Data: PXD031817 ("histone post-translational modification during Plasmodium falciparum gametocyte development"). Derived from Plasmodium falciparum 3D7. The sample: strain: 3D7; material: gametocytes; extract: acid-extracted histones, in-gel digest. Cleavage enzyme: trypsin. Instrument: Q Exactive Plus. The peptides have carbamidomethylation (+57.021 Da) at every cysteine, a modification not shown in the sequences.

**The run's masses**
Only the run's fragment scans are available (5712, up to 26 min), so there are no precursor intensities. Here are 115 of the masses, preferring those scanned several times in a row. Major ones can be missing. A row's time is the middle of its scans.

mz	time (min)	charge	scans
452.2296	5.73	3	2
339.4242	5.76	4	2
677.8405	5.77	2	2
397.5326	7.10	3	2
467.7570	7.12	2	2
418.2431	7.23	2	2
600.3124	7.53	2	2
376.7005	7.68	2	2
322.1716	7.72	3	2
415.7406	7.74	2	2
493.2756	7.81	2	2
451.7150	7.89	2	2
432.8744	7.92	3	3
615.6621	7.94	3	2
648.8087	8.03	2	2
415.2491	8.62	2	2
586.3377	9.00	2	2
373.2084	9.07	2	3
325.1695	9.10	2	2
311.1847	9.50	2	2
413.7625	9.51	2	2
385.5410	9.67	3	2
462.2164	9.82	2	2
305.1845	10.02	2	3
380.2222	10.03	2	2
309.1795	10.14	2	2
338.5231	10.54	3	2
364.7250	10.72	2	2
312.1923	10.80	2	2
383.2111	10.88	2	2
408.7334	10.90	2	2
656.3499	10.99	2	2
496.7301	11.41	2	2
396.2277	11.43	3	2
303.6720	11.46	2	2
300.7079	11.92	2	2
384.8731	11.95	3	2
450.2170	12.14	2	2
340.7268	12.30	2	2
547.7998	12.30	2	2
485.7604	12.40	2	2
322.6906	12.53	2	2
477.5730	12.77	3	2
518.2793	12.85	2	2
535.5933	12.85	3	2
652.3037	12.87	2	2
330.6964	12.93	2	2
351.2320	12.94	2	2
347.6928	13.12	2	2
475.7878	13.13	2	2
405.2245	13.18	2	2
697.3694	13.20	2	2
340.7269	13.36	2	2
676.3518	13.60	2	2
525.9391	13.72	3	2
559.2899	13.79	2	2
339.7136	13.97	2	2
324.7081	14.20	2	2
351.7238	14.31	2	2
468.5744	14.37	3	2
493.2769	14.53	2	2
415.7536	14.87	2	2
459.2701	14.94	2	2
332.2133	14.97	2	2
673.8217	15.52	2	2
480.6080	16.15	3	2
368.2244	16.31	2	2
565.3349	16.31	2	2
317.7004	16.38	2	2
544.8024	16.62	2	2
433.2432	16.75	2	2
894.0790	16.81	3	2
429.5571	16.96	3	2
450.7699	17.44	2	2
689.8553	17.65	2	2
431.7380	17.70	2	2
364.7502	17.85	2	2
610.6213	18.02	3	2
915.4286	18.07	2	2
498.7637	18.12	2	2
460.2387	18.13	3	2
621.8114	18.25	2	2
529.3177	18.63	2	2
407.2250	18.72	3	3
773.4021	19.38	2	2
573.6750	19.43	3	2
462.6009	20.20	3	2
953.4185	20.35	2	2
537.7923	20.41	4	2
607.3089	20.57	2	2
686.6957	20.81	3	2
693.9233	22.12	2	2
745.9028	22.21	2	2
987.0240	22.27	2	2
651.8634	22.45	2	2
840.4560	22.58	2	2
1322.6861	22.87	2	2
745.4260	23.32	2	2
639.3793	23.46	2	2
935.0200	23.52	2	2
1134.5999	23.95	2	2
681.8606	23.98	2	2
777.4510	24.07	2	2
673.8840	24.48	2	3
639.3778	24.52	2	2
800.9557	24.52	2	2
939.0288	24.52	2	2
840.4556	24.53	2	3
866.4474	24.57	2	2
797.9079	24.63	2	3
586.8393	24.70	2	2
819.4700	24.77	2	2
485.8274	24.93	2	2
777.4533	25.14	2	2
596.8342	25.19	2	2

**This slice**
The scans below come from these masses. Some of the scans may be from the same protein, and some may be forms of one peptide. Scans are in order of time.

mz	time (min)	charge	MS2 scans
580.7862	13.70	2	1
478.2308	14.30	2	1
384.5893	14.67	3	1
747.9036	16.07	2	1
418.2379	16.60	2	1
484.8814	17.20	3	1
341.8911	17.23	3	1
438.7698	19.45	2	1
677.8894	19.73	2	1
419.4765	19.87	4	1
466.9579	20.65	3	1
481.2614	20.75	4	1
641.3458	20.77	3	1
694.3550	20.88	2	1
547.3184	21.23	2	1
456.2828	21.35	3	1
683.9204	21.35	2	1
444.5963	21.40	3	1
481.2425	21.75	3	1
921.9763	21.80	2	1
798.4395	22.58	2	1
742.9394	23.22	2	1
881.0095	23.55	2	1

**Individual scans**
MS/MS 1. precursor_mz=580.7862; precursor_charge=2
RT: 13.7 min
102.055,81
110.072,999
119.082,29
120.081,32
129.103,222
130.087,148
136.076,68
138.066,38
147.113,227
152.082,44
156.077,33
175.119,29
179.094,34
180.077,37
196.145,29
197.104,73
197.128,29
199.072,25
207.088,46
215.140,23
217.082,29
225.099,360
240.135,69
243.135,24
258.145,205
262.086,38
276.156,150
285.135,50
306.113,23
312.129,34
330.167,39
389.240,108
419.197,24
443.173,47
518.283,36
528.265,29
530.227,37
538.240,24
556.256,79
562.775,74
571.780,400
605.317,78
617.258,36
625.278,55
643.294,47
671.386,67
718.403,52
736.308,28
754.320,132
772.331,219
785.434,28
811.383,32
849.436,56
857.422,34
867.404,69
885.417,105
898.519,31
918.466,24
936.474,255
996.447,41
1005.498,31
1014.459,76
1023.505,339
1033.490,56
Sequences that fit:
1. HSSMLSEIEK (prob. 99%)
Protein: ATP-dependent 6-phosphofructokinase (PF3D7_1128300, Q8II80)
Peak labels:
y1 +K: 147.113
y2 +E: 276.156
y3 +I: 389.240
y4 +E: 518.283
y5 +S: 605.317
y6 +L: 718.403
y7 +M: 849.436
y8 +S: 936.474
y9 +S: 1023.505
b2 +HS: 225.099
b3 +S: 312.129
b4 +M: 443.173
b5 +L: 556.256
b6 +S: 643.294
b7 +E: 772.331
b8 +I: 885.417
b9 +E: 1014.459
y1-H2O: 129.103
y1-NH3: 130.087
y2-H2O: 258.145
y8-H2O: 918.466
y9-H2O: 1005.498
b2-H2O: 207.088
b5-H2O: 538.240
b6-H2O: 625.278
b7-H2O: 754.320
b8-H2O: 867.404
b9-H2O: 996.447
a2: 197.104
a5: 528.265
a8: 857.422
precursor-H2O²⁺: 571.780
int SE-H2O: 199.072
int EI-CO: 215.140
int SE: 217.082
int EI: 243.135
int SSM: 306.113
int LSE: 330.167
int SSML: 419.197
imm. E: 102.055
imm. H: 110.072

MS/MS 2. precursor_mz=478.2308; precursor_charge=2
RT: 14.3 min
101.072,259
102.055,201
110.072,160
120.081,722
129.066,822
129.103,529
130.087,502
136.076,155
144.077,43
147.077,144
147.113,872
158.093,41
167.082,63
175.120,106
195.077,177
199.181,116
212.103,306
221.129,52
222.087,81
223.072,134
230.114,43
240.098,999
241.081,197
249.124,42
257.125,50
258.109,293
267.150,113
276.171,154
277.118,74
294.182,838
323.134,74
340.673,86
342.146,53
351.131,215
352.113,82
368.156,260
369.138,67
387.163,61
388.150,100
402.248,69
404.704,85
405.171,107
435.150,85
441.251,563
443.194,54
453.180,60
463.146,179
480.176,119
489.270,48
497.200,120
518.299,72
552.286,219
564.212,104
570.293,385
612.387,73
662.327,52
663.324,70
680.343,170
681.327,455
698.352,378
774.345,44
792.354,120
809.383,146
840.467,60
Sequences that fit:
1. EQQEFFK (prob. 99%)
Protein: ATP-dependent 6-phosphofructokinase (PF3D7_1128300, Q8II80)
Peak labels:
y1 +K: 147.113
y2 +F: 294.182
y3 +F: 441.251
y4 +E: 570.293
y5 +Q: 698.352
b2 +EQ: 258.109
y1-H2O: 129.103
y1-NH3: 130.087
y2-H2O: 276.171
y4-H2O: 552.286
y5-H2O: 680.343
y5-NH3: 681.327
y5-H2O²⁺: 340.673
y6-NH3: 809.383
y6-H2O²⁺: 404.704
b2-H2O: 240.098
b2-NH3: 241.081
b3-H2O: 368.156
b3-NH3: 369.138
b4-H2O: 497.200
a1: 102.055
a2: 230.114
int EF-CO: 249.124
int QQ: 257.125
int EF: 277.118
imm. Q: 101.072
imm. F: 120.081

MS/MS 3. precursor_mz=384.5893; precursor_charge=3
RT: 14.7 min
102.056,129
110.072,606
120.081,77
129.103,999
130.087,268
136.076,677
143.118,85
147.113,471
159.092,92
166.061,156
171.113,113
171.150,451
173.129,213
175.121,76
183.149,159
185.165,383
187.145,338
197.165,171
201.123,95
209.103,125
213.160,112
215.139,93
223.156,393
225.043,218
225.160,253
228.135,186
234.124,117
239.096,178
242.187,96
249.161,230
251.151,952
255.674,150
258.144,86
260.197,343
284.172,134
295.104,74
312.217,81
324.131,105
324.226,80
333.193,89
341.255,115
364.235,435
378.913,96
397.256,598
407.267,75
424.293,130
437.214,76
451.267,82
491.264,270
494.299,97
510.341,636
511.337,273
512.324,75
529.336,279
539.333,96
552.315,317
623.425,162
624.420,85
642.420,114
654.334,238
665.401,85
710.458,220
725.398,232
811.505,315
Sequences that fit:
1. KLVTSIIHIK (prob. 99%)
Protein: ATP-dependent 6-phosphofructokinase (PF3D7_1128300, Q8II80)
Peak labels:
y1 +K: 147.113
y2 +I: 260.197
y3 +H: 397.256
y4 +I: 510.341
y4²⁺: 255.674
y5 +I: 623.425
y5²⁺: 312.217
y6 +S: 710.458
y7 +T: 811.505
b2 +KL: 242.187
b3 +V: 341.255
b5 +TS: 529.336
b6 +I: 642.420
y1-H2O: 129.103
y1-NH3: 130.087
b2-NH3: 225.160
b3-NH3: 324.226
b4-H2O: 424.293
precursor-NH3³⁺: 378.913
int IIH: 364.235
int SIIH: 451.267
imm. H: 110.072

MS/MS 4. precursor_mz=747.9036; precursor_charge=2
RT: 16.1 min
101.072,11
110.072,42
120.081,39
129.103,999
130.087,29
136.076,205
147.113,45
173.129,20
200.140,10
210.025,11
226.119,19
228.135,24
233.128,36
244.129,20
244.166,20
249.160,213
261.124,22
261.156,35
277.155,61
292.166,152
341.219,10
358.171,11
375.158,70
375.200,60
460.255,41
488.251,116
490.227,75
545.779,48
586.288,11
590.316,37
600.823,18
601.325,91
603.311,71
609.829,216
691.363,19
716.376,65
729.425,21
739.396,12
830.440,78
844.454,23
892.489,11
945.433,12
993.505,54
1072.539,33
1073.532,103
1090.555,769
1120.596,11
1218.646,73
Sequences that fit:
1. IYKPYNIIDNNK (prob. 99%)
Protein: ATP-dependent 6-phosphofructokinase (PF3D7_1128300, Q8II80)
Peak labels:
y1 +K: 147.113
y2 +N: 261.156
y3 +N: 375.200
y4 +D: 490.227
y5 +I: 603.311
y7 +NI: 830.440
y8 +Y: 993.505
y9 +P: 1090.555
y9²⁺: 545.779
y10 +K: 1218.646
y10²⁺: 609.829
y11²⁺ +Y: 691.363
b2 +IY: 277.155
b7: 892.489
b9 +ID: 1120.596
y1-H2O: 129.103
y1-NH3: 130.087
y2-NH3: 244.129
y3-NH3: 358.171
y5-NH3: 586.288
y8-H2O²⁺: 488.251
y9-H2O: 1072.539
y9-NH3: 1073.532
y10-H2O²⁺: 600.823
a2: 249.160
precursor-NH3²⁺: 739.396
int NI-CO: 200.140
int NI: 228.135
int PY-CO: 233.128
int PY: 261.124
int YK: 292.166
int NII: 341.219
imm. Y: 136.076

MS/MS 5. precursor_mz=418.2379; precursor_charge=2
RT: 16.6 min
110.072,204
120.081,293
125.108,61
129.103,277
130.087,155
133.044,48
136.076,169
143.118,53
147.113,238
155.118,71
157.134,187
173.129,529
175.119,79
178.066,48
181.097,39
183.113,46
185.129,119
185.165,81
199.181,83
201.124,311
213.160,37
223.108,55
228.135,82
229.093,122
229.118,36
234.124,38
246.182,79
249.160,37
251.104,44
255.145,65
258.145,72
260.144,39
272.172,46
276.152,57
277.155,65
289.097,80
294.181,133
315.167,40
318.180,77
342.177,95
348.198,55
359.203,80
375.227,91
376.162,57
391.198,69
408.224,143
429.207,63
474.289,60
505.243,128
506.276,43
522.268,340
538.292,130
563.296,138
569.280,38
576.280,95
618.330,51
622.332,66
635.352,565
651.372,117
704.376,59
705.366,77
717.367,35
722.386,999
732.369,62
Sequences that fit:
1. LSINNFK (prob. 98%)
Protein: ATP-dependent 6-phosphofructokinase (PF3D7_1128300, Q8II80)
Peak labels:
y1 +K: 147.113
y2 +F: 294.181
y3 +N: 408.224
y4 +N: 522.268
y5 +I: 635.352
y5²⁺: 318.180
y6 +S: 722.386
b2 +LS: 201.124
y1-H2O: 129.103
y1-NH3: 130.087
y2-NH3: 277.155
y3-NH3: 391.198
y4-NH3: 505.243
y5-NH3: 618.330
y6-H2O: 704.376
b2-H2O: 183.113
a2: 173.129
int IN: 228.135
int NN: 229.093
int SIN: 315.167
int INN: 342.177
int NNF: 376.162
int SINN: 429.207
imm. F: 120.081

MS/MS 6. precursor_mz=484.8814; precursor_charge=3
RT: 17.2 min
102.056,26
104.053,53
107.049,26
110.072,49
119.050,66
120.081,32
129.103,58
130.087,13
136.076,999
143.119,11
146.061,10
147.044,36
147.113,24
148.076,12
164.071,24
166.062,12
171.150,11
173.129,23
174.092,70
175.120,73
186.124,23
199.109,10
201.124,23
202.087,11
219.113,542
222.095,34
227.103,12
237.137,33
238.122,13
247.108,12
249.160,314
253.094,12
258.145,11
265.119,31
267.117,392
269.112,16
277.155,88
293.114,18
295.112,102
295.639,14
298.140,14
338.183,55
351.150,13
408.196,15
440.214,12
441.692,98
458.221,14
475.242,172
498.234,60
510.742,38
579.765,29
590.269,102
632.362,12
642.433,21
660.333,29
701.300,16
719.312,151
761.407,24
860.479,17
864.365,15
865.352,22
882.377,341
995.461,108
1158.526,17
Sequences that fit:
1. YMYLYEDHYR (prob. 99%)
Protein: ATP-dependent 6-phosphofructokinase (PF3D7_1128300, Q8II80)
Peak labels:
y1 +R: 175.120
y2 +Y: 338.183
y3 +H: 475.242
y3²⁺: 238.122
y4 +D: 590.269
y4²⁺: 295.639
y5 +E: 719.312
y6 +Y: 882.377
y6²⁺: 441.692
y7 +L: 995.461
y7²⁺: 498.234
y8 +Y: 1158.526
y8²⁺: 579.765
b2 +YM: 295.112
y5-H2O: 701.300
y5-H2O²⁺: 351.150
y6-H2O: 864.365
y6-NH3: 865.352
a2: 267.117
int YL-CO: 249.160
int DH: 253.094
int YE-CO: 265.119
int YL: 277.155
int YE: 293.114
int MYL: 408.196
imm. E: 102.056
imm. M: 104.053
imm. H: 110.072
imm. Y: 136.076

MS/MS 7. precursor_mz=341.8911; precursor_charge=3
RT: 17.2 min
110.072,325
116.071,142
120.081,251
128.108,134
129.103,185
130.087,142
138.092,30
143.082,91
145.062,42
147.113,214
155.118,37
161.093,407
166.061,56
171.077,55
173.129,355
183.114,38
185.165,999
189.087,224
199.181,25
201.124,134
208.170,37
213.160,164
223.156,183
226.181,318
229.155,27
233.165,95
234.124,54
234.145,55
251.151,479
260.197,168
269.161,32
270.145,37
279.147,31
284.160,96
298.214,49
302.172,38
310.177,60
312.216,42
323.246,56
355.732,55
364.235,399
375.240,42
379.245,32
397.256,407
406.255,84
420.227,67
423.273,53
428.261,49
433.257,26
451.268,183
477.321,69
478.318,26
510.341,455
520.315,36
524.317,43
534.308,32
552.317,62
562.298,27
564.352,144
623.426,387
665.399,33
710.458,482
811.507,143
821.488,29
Relative to scan 3, the neutral mass is about 128.09 Da lighter. Recurring here: scan 3's y1, y2, y3, y4, y5, y5²⁺, y6 and y7. Shifted by that mass: that scan's b3 to 213.160 (b2 here).
Sequences that fit:
1. LVTSIIHIK (prob. 99%)
Protein: ATP-dependent 6-phosphofructokinase (PF3D7_1128300, Q8II80)
Peak labels:
y1 +K: 147.113
y2 +I: 260.197
y3 +H: 397.256
y4 +I: 510.341
y5 +I: 623.426
y5²⁺: 312.216
y6 +S: 710.458
y6²⁺: 355.732
y7 +T: 811.507
y7²⁺: 406.255
b2 +LV: 213.160
y1-H2O: 129.103
y1-NH3: 130.087
y3-H2O: 379.245
a2: 185.165
int TS-CO: 161.093
int TS-H2O: 171.077
int VT-CO: 173.129
int VT-H2O: 183.114
int TS: 189.087
int VT: 201.124
int IH-CO: 223.156
int IH: 251.151
int TSI-H2O: 284.160
int TSI: 302.172
int IIH: 364.235
int SIIH: 451.268
int IIHI: 477.321
imm. H: 110.072

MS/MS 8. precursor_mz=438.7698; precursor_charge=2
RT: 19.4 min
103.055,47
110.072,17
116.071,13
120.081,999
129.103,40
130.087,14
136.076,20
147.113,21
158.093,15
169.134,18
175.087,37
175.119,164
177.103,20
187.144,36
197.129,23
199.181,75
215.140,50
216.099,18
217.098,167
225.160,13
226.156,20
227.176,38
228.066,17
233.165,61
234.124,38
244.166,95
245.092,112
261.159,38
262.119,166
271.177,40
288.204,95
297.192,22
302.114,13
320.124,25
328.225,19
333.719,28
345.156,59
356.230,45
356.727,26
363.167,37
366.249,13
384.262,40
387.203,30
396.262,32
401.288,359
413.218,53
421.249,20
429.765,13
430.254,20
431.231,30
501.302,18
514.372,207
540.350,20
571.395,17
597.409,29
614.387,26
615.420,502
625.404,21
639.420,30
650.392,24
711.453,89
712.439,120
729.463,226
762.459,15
Sequences that fit:
1. FNTILIR (prob. 99%)
Protein: ATP-dependent 6-phosphofructokinase (PF3D7_1128300, Q8II80)
Peak labels:
y1 +R: 175.119
y2 +I: 288.204
y3 +L: 401.288
y4 +I: 514.372
y5 +T: 615.420
y6 +N: 729.463
b2 +FN: 262.119
b3 +T: 363.167
y1-NH3: 158.093
y2-NH3: 271.177
y3-NH3: 384.262
y5-H2O: 597.409
y6-H2O: 711.453
y6-NH3: 712.439
y6-H2O²⁺: 356.230
b2-NH3: 245.092
b3-H2O: 345.156
a2: 234.124
precursor-H2O²⁺: 429.765
precursor-NH3²⁺: 430.254
int TI-CO: 187.144
int TI-H2O: 197.129
int IL-CO: 199.181
int TI: 215.140
int NT: 216.099
int IL: 227.176
int TIL: 328.225
imm. F: 120.081

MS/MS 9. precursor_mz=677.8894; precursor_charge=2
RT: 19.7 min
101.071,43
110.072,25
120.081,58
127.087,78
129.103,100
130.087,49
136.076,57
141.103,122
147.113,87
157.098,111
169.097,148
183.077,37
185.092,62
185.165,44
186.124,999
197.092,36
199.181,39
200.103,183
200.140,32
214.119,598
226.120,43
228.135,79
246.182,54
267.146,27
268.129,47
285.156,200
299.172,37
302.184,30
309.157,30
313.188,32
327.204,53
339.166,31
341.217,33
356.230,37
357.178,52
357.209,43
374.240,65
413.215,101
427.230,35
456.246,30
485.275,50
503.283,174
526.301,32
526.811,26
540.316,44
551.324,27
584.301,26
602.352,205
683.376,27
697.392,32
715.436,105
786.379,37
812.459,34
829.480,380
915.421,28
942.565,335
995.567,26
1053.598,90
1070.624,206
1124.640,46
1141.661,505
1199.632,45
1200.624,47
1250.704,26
Sequences that fit:
1. NVAQINIVEQVK (prob. 99%)
Protein: ATP-dependent 6-phosphofructokinase (PF3D7_1128300, Q8II80)
Peak labels:
y1 +K: 147.113
y2 +V: 246.182
y3 +Q: 374.240
y4 +E: 503.283
y5 +V: 602.352
y6 +I: 715.436
y7 +N: 829.480
y8 +I: 942.565
y9 +Q: 1070.624
y10 +A: 1141.661
b2 +NV: 214.119
b3 +A: 285.156
b4 +Q: 413.215
b5 +I: 526.301
y1-H2O: 129.103
y1-NH3: 130.087
y3-H2O: 356.230
y4-H2O: 485.275
y7-NH3: 812.459
y9-NH3: 1053.598
y9-H2O²⁺: 526.811
y10-NH3: 1124.640
b2-NH3: 197.092
b3-H2O: 267.146
b3-NH3: 268.129
a2: 186.124
int AQ: 200.103
int IN-CO: 200.140
int IN: 228.135
int VAQ: 299.172
int AQI: 313.188
int NIV: 327.204
int VEQ-H2O: 339.166
int INI: 341.217
int VEQ: 357.178
int AQIN: 427.230
int NIVE: 456.246
imm. Q: 101.071

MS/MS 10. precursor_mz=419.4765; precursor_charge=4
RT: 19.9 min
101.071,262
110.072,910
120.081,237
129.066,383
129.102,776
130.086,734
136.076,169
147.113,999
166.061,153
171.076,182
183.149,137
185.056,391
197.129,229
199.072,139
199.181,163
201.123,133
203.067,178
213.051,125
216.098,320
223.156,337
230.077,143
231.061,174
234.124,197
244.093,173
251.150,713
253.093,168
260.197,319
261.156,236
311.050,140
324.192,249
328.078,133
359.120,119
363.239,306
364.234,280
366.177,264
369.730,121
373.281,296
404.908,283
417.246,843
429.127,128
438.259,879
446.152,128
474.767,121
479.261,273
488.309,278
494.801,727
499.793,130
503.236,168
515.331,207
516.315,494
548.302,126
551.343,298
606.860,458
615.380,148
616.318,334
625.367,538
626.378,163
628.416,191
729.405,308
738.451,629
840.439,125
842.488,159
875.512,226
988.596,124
Sequences that fit:
1. TNDDQILHIHDLIK (prob. 99%)
Protein: ATP-dependent 6-phosphofructokinase (PF3D7_1128300, Q8II80)
Peak labels:
y1 +K: 147.113
y2 +I: 260.197
y3 +L: 373.281
y4 +D: 488.309
y5 +H: 625.367
y6 +I: 738.451
y6²⁺: 369.730
y7 +H: 875.512
y7²⁺: 438.259
y8 +L: 988.596
y8²⁺: 494.801
y9²⁺ +I: 551.343
b2 +TN: 216.098
b4 +DD: 446.152
y1-H2O: 129.102
y1-NH3: 130.086
y10-NH3²⁺: 606.860
b2-NH3: 199.072
b4-NH3: 429.127
int DD-CO: 203.067
int LH-CO: 223.156
int ND: 230.077
int DD: 231.061
int DQ: 244.093
int LH: 251.150
int HD: 253.093
int DDQ: 359.120
int ILH: 364.234
int IHD: 366.177
int IHDL: 479.261
int HIHD: 503.236
imm. Q: 101.071
imm. H: 110.072

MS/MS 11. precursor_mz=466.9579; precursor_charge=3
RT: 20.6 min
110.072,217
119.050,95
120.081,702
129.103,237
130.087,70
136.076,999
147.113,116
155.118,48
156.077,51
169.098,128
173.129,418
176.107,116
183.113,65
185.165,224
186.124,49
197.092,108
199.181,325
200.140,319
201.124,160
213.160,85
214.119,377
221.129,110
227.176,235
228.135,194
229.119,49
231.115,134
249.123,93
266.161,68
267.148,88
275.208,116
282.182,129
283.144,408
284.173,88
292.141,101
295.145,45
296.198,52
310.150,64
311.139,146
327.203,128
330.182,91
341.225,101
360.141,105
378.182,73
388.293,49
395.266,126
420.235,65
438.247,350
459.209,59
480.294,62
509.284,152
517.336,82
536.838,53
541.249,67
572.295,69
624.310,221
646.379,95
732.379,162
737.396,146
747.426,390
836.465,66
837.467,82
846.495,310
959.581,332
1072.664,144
Sequences that fit:
1. VNIILVTEEIKK (prob. 99%)
Protein: ATP-dependent 6-phosphofructokinase (PF3D7_1128300, Q8II80)
Peak labels:
y1 +K: 147.113
y2 +K: 275.208
y3 +I: 388.293
y4 +E: 517.336
y5 +E: 646.379
y6 +T: 747.426
y7 +V: 846.495
y8 +L: 959.581
y8²⁺: 480.294
y9 +I: 1072.664
y9²⁺: 536.838
b2 +VN: 214.119
b3 +I: 327.203
y1-H2O: 129.103
y1-NH3: 130.087
b2-NH3: 197.092
a2: 186.124
int TEE: 360.141
int VTEE: 459.209
Looks chimeric with: YFFTVIDAPGHK/3 at m/z 465.58, with y2 284.173, b2 311.139, y4 438.247, y5 509.284, y6 624.310, y7 737.396, y8 836.465

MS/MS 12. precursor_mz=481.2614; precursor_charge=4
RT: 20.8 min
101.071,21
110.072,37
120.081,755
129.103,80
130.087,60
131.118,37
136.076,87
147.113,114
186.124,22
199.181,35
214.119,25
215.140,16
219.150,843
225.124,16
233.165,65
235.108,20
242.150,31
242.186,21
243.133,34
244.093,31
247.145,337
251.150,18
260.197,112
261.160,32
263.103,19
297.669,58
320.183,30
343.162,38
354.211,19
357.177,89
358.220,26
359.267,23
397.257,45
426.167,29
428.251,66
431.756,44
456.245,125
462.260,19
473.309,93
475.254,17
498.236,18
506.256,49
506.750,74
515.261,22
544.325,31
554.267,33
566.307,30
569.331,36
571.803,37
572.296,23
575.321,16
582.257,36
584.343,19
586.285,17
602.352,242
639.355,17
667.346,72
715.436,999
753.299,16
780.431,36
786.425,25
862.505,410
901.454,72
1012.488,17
Sequences that fit:
1. IKDFYILQDNQFHLK (prob. 99%)
Protein: ATP-dependent 6-phosphofructokinase (PF3D7_1128300, Q8II80)
Peak labels:
y1 +K: 147.113
y2 +L: 260.197
y3 +H: 397.257
y4 +F: 544.325
y6 +NQ: 786.425
y7 +D: 901.454
y8²⁺ +Q: 515.261
y9²⁺ +L: 571.803
b2 +IK: 242.186
b5 +DFY: 667.346
b6 +I: 780.431
y1-H2O: 129.103
y1-NH3: 130.087
y8-NH3: 1012.488
y8-H2O²⁺: 506.256
y8-NH3²⁺: 506.750
a5: 639.355
int LQD: 357.177
int DFY: 426.167
imm. Q: 101.071
imm. H: 110.072
imm. F: 120.081
imm. Y: 136.076
Looks chimeric with: VFLENVIK/2 at m/z 481.29, with b2 247.145, y3 359.267, y4 473.309, y5 602.352, y6 715.436, y7 862.505

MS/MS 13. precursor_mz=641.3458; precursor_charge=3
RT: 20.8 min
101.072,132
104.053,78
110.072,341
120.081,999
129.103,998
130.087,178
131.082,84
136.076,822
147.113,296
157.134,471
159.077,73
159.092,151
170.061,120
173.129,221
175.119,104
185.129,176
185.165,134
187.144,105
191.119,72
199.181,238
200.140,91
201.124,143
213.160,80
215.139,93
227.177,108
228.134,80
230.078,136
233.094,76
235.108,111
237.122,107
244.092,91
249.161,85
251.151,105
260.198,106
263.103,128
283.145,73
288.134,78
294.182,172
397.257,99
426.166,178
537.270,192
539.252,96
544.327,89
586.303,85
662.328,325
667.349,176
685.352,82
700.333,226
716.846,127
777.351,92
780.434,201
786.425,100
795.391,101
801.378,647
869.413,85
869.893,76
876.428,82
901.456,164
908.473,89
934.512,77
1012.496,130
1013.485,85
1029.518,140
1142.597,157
The same neutral mass as scan 12, at another charge and at about the same time. Shared peaks include scan 12's b5, b6, y1, y2, y3, y4, y6 and y7.
Sequences that fit:
1. IKDFYILQDNQFHLK (prob. 99%)
Protein: ATP-dependent 6-phosphofructokinase (PF3D7_1128300, Q8II80)
Peak labels:
y1 +K: 147.113
y2 +L: 260.198
y3 +H: 397.257
y4 +F: 544.327
y6 +NQ: 786.425
y7 +D: 901.456
y8 +Q: 1029.518
y9 +L: 1142.597
b5: 667.349
b6 +I: 780.434
y1-H2O: 129.103
y1-NH3: 130.087
y8-NH3: 1012.496
int DFY: 426.166
int DFYI: 539.252
imm. Q: 101.072
imm. H: 110.072
imm. F: 120.081
imm. Y: 136.076

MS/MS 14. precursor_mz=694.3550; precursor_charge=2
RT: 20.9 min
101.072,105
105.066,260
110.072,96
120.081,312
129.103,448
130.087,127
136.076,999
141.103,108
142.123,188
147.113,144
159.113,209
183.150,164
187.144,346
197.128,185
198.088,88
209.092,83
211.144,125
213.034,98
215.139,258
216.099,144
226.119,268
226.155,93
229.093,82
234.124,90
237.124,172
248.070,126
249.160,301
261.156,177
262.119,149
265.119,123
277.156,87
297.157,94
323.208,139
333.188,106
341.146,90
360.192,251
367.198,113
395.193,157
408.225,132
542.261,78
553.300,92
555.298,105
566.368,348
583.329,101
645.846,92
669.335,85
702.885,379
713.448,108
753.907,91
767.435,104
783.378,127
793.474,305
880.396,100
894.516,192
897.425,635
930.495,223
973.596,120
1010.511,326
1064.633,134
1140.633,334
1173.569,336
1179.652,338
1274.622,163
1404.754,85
Sequences that fit:
1. ITYINNNFFNK (prob. 99%)
Protein: ATP-dependent 6-phosphofructokinase (PF3D7_1128300, Q8II80)
Peak labels:
y1 +K: 147.113
y2 +N: 261.156
y3 +F: 408.225
y4 +F: 555.298
y5 +N: 669.335
y6 +N: 783.378
y7 +N: 897.425
y8 +I: 1010.511
y9 +Y: 1173.569
y10 +T: 1274.622
b2 +IT: 215.139
y1-H2O: 129.103
y1-NH3: 130.087
y7-NH3: 880.396
b2-H2O: 197.128
b3-H2O: 360.192
a2: 187.144
imm. F: 120.081
imm. Y: 136.076
Looks chimeric with: GASVNFTPQNGITPLHIASR/3 at m/z 694.04, with b3 216.099, y3 333.188, y5 583.329, y7 793.474, y8 894.516

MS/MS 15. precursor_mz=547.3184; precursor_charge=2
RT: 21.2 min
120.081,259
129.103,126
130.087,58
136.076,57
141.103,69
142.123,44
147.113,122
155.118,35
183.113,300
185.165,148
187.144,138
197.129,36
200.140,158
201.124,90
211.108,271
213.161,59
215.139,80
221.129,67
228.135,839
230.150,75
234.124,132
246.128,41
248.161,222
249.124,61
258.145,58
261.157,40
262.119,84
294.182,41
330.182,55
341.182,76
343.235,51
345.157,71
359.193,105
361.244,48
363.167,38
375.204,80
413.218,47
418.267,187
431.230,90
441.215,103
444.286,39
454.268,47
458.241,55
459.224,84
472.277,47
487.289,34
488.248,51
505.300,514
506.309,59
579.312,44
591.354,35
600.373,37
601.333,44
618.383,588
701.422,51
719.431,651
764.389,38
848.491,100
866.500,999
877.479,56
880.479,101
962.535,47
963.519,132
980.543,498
Sequences that fit:
1. INFTISGLTK (prob. 99%)
Protein: ATP-dependent 6-phosphofructokinase (PF3D7_1128300, Q8II80)
Peak labels:
y1 +K: 147.113
y2 +T: 248.161
y3 +L: 361.244
y4 +G: 418.267
y5 +S: 505.300
y6 +I: 618.383
y7 +T: 719.431
y8 +F: 866.500
y9 +N: 980.543
b2 +IN: 228.135
b3 +F: 375.204
y1-H2O: 129.103
y1-NH3: 130.087
y2-H2O: 230.150
y3-H2O: 343.235
y5-H2O: 487.289
y6-H2O: 600.373
y7-H2O: 701.422
y8-H2O: 848.491
y9-H2O: 962.535
y9-NH3: 963.519
b2-NH3: 211.108
b4-H2O: 458.241
b4-NH3: 459.224
a2: 200.140
int IS-H2O: 183.113
int TI-CO: 187.144
int TI-H2O: 197.129
int IS: 201.124
int TI: 215.139
int FT-CO: 221.129
int NF-CO: 234.124
int FT: 249.124
int ISG: 258.145
int NF: 262.119
int NFT-H2O: 345.157
int TISG: 359.193
int NFT: 363.167
imm. F: 120.081

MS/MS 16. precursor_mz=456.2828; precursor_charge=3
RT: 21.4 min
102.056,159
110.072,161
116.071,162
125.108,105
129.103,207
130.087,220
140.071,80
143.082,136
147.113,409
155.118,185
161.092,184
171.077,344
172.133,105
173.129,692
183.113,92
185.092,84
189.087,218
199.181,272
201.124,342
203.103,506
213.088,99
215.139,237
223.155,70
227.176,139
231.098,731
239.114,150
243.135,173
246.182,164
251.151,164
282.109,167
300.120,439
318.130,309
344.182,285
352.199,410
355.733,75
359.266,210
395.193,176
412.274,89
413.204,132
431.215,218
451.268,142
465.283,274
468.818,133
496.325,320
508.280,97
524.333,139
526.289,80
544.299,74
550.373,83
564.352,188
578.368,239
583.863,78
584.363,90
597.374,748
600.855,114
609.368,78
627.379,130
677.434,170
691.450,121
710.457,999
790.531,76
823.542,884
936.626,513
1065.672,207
Sequences that fit:
1. LSTELLLTHLVK (prob. 99%)
Protein: ATP-dependent 6-phosphofructokinase (PF3D7_1128300, Q8II80)
Peak labels:
y1 +K: 147.113
y2 +V: 246.182
y3 +L: 359.266
y4 +H: 496.325
y5 +T: 597.374
y6 +L: 710.457
y6²⁺: 355.733
y7 +L: 823.542
y7²⁺: 412.274
y8 +L: 936.626
y8²⁺: 468.818
y9 +E: 1065.672
y10²⁺ +T: 583.863
y11²⁺ +S: 627.379
b2 +LS: 201.124
b4 +TE: 431.215
b5 +L: 544.299
y1-H2O: 129.103
y1-NH3: 130.087
y9-H2O²⁺: 524.333
b2-H2O: 183.113
b4-H2O: 413.204
b5-H2O: 526.289
a2: 173.129
int ST-CO: 161.092
int ST-H2O: 171.077
int ST: 189.087
int LL-CO: 199.181
int TE-CO: 203.103
int TE-H2O: 213.088
int LT: 215.139
int HL-CO: 223.155
int LL: 227.176
int TE: 231.098
int TH: 239.114
int EL: 243.135
int HL: 251.151
int STE-H2O: 300.120
int STE: 318.130
int TEL: 344.182
int LTH: 352.199
int THLV: 451.268
int LLTH: 465.283
imm. E: 102.056
imm. H: 110.072
y10²⁺+i: 584.363

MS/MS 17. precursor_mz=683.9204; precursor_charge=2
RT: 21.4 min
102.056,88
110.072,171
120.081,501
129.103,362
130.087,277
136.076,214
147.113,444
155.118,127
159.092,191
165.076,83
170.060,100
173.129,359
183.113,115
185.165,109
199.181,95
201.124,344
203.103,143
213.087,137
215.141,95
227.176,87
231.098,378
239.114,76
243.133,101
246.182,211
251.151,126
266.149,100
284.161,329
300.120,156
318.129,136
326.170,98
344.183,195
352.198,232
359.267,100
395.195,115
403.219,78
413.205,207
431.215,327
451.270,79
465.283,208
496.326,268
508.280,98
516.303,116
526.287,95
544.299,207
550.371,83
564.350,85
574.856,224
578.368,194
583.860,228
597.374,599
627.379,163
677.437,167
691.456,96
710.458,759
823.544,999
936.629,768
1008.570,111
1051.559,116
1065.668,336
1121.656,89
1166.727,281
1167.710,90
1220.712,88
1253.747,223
Same neutral mass as scan 16, in a different charge state and at about the same time. Shared peaks include that scan's y4, y5, y6, y7, y8, y9, y10²⁺ and y11²⁺.
Sequences that fit:
1. LSTELLLTHLVK (prob. 99%)
Protein: ATP-dependent 6-phosphofructokinase (PF3D7_1128300, Q8II80)
Peak labels:
y1 +K: 147.113
y2 +V: 246.182
y3 +L: 359.267
y4 +H: 496.326
y5 +T: 597.374
y6 +L: 710.458
y7 +L: 823.544
y8 +L: 936.629
y9 +E: 1065.668
y10 +T: 1166.727
y10²⁺: 583.860
y11 +S: 1253.747
y11²⁺: 627.379
b2 +LS: 201.124
b4 +TE: 431.215
b5 +L: 544.299
b9: 1008.570
b10 +L: 1121.656
y1-H2O: 129.103
y1-NH3: 130.087
y10-H2O²⁺: 574.856
b2-H2O: 183.113
b3-H2O: 284.161
b4-H2O: 413.205
b5-H2O: 526.287
a2: 173.129
a4: 403.219
a5: 516.303
int LL-CO: 199.181
int TE-CO: 203.103
int TE-H2O: 213.087
int LT: 215.141
int LL: 227.176
int TE: 231.098
int TH: 239.114
int EL: 243.133
int HL: 251.151
int STE-H2O: 300.120
int STE: 318.129
int TEL-H2O: 326.170
int TEL: 344.183
int LTH: 352.198
int THLV: 451.270
int LLTH: 465.283
imm. E: 102.056
imm. H: 110.072

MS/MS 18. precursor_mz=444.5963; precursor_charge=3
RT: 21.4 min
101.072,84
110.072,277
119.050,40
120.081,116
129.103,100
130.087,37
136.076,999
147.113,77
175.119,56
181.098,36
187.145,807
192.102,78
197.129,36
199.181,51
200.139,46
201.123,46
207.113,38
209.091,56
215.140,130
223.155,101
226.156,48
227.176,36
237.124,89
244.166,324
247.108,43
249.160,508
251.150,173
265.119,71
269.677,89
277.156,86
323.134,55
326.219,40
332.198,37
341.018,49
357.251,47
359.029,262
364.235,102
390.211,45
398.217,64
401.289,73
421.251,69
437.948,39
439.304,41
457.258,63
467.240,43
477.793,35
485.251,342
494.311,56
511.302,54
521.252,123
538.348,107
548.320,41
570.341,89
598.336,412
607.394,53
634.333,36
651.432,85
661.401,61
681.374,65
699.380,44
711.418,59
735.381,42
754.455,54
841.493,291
Sequences that fit:
1. LYTISFIHIPK (prob. 99%)
Protein: ATP-dependent 6-phosphofructokinase (PF3D7_1128300, Q8II80)
Peak labels:
y1 +K: 147.113
y2 +P: 244.166
y3 +I: 357.251
y4 +H: 494.311
y5 +I: 607.394
y6 +F: 754.455
y7 +S: 841.493
y7²⁺: 421.251
y8²⁺ +I: 477.793
b2 +LY: 277.156
y1-H2O: 129.103
y1-NH3: 130.087
y2-H2O: 226.156
a2: 249.160
int IHI: 364.235
int FIH: 398.217
int SFIH: 485.251
int FIHI: 511.302
imm. H: 110.072
imm. F: 120.081
imm. Y: 136.076

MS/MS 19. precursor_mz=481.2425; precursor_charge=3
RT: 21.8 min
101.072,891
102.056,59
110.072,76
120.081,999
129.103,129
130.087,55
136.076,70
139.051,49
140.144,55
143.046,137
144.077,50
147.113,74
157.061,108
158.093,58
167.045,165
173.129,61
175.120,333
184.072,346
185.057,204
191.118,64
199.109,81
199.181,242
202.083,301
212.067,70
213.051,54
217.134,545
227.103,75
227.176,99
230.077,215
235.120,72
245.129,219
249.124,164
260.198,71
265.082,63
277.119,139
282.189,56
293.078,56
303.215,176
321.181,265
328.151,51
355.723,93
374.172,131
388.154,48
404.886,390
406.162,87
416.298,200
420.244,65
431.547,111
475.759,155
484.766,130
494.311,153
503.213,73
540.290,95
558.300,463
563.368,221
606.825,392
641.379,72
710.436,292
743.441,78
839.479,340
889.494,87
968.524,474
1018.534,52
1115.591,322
Sequences that fit:
1. NDPFEEFFIKR (prob. 99%)
Protein: ATP-dependent 6-phosphofructokinase (PF3D7_1128300, Q8II80)
Peak labels:
y1 +R: 175.120
y2 +K: 303.215
y3 +I: 416.298
y4 +F: 563.368
y4²⁺: 282.189
y5 +F: 710.436
y5²⁺: 355.723
y6 +E: 839.479
y6²⁺: 420.244
y7 +E: 968.524
y7²⁺: 484.766
y8 +F: 1115.591
y8²⁺: 558.300
y9²⁺ +P: 606.825
y9³⁺: 404.886
b2 +ND: 230.077
y1-NH3: 158.093
y7-H2O²⁺: 475.759
b2-H2O: 212.067
b2-NH3: 213.051
a2: 202.083
int PF-CO: 217.134
int PF: 245.129
int FE-CO: 249.124
int FE: 277.119
int PFE: 374.172
int FEE-H2O: 388.154
int FEE: 406.162
int PFEE: 503.213
imm. E: 102.056
imm. F: 120.081

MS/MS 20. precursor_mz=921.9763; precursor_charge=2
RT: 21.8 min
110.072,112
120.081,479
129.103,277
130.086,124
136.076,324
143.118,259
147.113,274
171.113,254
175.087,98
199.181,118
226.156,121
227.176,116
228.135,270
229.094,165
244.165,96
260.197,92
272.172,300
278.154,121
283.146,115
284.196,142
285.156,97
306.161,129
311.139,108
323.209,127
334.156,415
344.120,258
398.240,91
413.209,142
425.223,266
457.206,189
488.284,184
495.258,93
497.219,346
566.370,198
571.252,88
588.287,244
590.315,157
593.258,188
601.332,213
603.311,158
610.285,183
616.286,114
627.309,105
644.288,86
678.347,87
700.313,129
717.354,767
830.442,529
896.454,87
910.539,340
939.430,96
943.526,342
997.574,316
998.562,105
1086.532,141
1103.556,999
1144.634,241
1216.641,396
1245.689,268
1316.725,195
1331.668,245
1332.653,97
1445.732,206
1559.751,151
Sequences that fit:
1. GLLNNDICLINDNNLK (prob. 99%)
Protein: ATP-dependent 6-phosphofructokinase (PF3D7_1128300, Q8II80)
Peak labels:
y1 +K: 147.113
y2 +L: 260.197
y4 +NN: 488.284
y5 +D: 603.311
y6 +N: 717.354
y7 +I: 830.442
y8 +L: 943.526
y9 +C: 1103.556
y10 +I: 1216.641
y11 +D: 1331.668
y13 +NN: 1559.751
b2 +GL: 171.113
b3 +L: 284.196
b4 +N: 398.240
b6 +ND: 627.309
y1-H2O: 129.103
y1-NH3: 130.086
y9-NH3: 1086.532
b5-NH3: 495.258
b6-NH3: 610.285
a2: 143.118
int LN: 228.135
int NN: 229.094
int NND: 344.120
int LNND: 457.206
Looks chimeric with: LLGNQATFSPIVTVEPR/2 at m/z 921.51, with b2 227.176, y2 272.172, y5 601.332, y8 910.539, y9 997.574, y10 1144.634, y11 1245.689, y12 1316.725

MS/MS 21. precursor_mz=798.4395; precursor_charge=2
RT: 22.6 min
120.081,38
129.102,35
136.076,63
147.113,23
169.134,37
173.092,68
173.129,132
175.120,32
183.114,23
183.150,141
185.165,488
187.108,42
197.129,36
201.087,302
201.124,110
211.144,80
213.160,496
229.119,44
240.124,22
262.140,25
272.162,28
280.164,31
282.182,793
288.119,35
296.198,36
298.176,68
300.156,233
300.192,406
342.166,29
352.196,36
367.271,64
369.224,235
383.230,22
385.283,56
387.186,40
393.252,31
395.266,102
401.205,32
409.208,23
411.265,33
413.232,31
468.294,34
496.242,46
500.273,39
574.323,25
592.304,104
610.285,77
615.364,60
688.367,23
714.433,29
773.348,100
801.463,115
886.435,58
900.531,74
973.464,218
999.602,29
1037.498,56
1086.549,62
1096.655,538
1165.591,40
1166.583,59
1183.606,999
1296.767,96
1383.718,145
Sequences that fit:
1. IVSIPISLYNSFDK (prob. 99%)
Protein: ATP-dependent 6-phosphofructokinase (PF3D7_1128300, Q8II80)
Peak labels:
y1 +K: 147.113
y2 +D: 262.140
y3 +F: 409.208
y4 +S: 496.242
y5 +N: 610.285
y6 +Y: 773.348
y7 +L: 886.435
y8 +S: 973.464
y9 +I: 1086.549
y10 +P: 1183.606
y10²⁺: 592.304
y12 +SI: 1383.718
b2 +IV: 213.160
b3 +S: 300.192
y1-H2O: 129.102
y10-H2O: 1165.591
y10-NH3: 1166.583
b3-H2O: 282.182
b4-H2O: 395.266
a2: 185.165
int SI-CO: 173.129
int SI-H2O: 183.114
int IP-CO: 183.150
int VS: 187.108
int SI: 201.124
int IP: 211.144
int SIP-H2O: 280.164
int SIP: 298.176
int PISLY: 574.323
int PISLYN: 688.367
imm. F: 120.081
imm. Y: 136.076

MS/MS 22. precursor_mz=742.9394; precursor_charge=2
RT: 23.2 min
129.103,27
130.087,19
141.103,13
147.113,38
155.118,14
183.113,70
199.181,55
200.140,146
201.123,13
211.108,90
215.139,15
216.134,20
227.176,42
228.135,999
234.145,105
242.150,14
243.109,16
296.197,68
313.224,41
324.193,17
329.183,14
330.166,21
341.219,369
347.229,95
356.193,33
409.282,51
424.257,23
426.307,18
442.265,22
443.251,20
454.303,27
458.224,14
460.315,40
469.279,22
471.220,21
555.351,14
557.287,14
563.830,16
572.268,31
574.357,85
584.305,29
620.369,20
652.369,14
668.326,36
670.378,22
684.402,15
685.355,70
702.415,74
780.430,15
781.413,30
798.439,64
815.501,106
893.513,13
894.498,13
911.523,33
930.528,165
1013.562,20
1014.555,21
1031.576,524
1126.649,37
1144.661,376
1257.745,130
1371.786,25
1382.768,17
Sequences that fit:
1. INILTDLQNILSK (prob. 99%)
Protein: ATP-dependent 6-phosphofructokinase (PF3D7_1128300, Q8II80)
Peak labels:
y1 +K: 147.113
y2 +S: 234.145
y3 +L: 347.229
y4 +I: 460.315
y5 +N: 574.357
y6 +Q: 702.415
y7 +L: 815.501
y8 +D: 930.528
y9 +T: 1031.576
y10 +L: 1144.661
y11 +I: 1257.745
y12 +N: 1371.786
b2 +IN: 228.135
b3 +I: 341.219
b4 +L: 454.303
b5 +T: 555.351
b6 +D: 670.378
b8 +LQ: 911.523
y1-H2O: 129.103
y1-NH3: 130.087
y2-H2O: 216.134
y6-H2O: 684.402
y9-H2O: 1013.562
y9-NH3: 1014.555
y10-H2O: 1126.649
y10-H2O²⁺: 563.830
y11-H2O²⁺: 620.369
b2-NH3: 211.108
b3-NH3: 324.193
b6-H2O: 652.369
b8-H2O: 893.513
b8-NH3: 894.498
a2: 200.140
a3: 313.224
a4: 426.307
int LS-H2O: 183.113
int IL-CO: 199.181
int LS: 201.123
int LT: 215.139
int IL: 227.176
int LQ: 242.150
int QN: 243.109
int LTD: 330.166
int LQN: 356.193
int NILT: 442.265
int ILTD: 443.251
int TDLQ: 458.224
int LQNI: 469.279
int DLQN: 471.220

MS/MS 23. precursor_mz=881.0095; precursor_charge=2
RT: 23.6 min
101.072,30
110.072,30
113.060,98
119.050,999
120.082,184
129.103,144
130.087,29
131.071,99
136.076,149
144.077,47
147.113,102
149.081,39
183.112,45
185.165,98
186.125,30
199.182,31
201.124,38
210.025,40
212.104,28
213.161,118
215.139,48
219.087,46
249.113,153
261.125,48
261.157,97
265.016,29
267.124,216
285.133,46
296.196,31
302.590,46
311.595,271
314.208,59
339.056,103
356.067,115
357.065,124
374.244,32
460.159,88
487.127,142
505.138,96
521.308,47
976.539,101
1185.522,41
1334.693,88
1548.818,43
Sequences that fit:
1. VITLMNILNDIFINK (prob. 90%)
Protein: ATP-dependent 6-phosphofructokinase (PF3D7_1128300, Q8II80)
Peak labels:
y1 +K: 147.113
y2 +N: 261.157
y3 +I: 374.244
y4 +F: 521.308
y8: 976.539
y11 +MNI: 1334.693
b2 +VI: 213.161
b3 +T: 314.208
y1-H2O: 129.103
y1-NH3: 130.087
b3-H2O: 296.196
a2: 185.165
imm. F: 120.082

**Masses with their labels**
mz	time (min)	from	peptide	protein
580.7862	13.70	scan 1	HSSMLSEIEK	ATP-dependent 6-phosphofructokinase (Q8II80)
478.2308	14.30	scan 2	EQQEFFK	ATP-dependent 6-phosphofructokinase (Q8II80)
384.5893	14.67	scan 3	KLVTSIIHIK	ATP-dependent 6-phosphofructokinase (Q8II80)
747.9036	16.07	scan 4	IYKPYNIIDNNK	ATP-dependent 6-phosphofructokinase (Q8II80)
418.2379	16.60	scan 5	LSINNFK	ATP-dependent 6-phosphofructokinase (Q8II80)
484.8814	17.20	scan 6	YMYLYEDHYR	ATP-dependent 6-phosphofructokinase (Q8II80)
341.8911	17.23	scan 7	LVTSIIHIK	ATP-dependent 6-phosphofructokinase (Q8II80)
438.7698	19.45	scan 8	FNTILIR	ATP-dependent 6-phosphofructokinase (Q8II80)
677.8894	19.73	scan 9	NVAQINIVEQVK	ATP-dependent 6-phosphofructokinase (Q8II80)
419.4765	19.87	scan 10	TNDDQILHIHDLIK	ATP-dependent 6-phosphofructokinase (Q8II80)
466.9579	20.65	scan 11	VNIILVTEEIKK	ATP-dependent 6-phosphofructokinase (Q8II80)
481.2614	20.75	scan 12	IKDFYILQDNQFHLK	ATP-dependent 6-phosphofructokinase (Q8II80)
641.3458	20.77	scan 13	IKDFYILQDNQFHLK	ATP-dependent 6-phosphofructokinase (Q8II80)
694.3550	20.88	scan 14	ITYINNNFFNK	ATP-dependent 6-phosphofructokinase (Q8II80)
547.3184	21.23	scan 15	INFTISGLTK	ATP-dependent 6-phosphofructokinase (Q8II80)
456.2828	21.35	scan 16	LSTELLLTHLVK	ATP-dependent 6-phosphofructokinase (Q8II80)
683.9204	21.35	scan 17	LSTELLLTHLVK	ATP-dependent 6-phosphofructokinase (Q8II80)
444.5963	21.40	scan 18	LYTISFIHIPK	ATP-dependent 6-phosphofructokinase (Q8II80)
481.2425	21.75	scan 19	NDPFEEFFIKR	ATP-dependent 6-phosphofructokinase (Q8II80)
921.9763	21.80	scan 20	GLLNNDICLINDNNLK	ATP-dependent 6-phosphofructokinase (Q8II80)
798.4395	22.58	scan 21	IVSIPISLYNSFDK	ATP-dependent 6-phosphofructokinase (Q8II80)
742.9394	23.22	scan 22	INILTDLQNILSK	ATP-dependent 6-phosphofructokinase (Q8II80)
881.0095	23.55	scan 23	VITLMNILNDIFINK	ATP-dependent 6-phosphofructokinase (Q8II80)

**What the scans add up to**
- Scans 1, 2, 3, 4, 5, 6, 7, 8, 9, 10, 11, 12, 13, 14, 15, 16, 17, 18, 19, 20, 21, 22 and 23: 21 peptides of ATP-dependent 6-phosphofructokinase (PF3D7_1128300, Q8II80). These scans cover residues 368-379, 511-522, 567-576, 584-596, 601-607, 631-642, 731-742, 845-855, 874-883, 930-939, 979-988, 997-1003, 1008-1044, 1079-1085, 1095-1110, 1131-1144, 1171-1185 and 1191-1204 of its 1570 residues.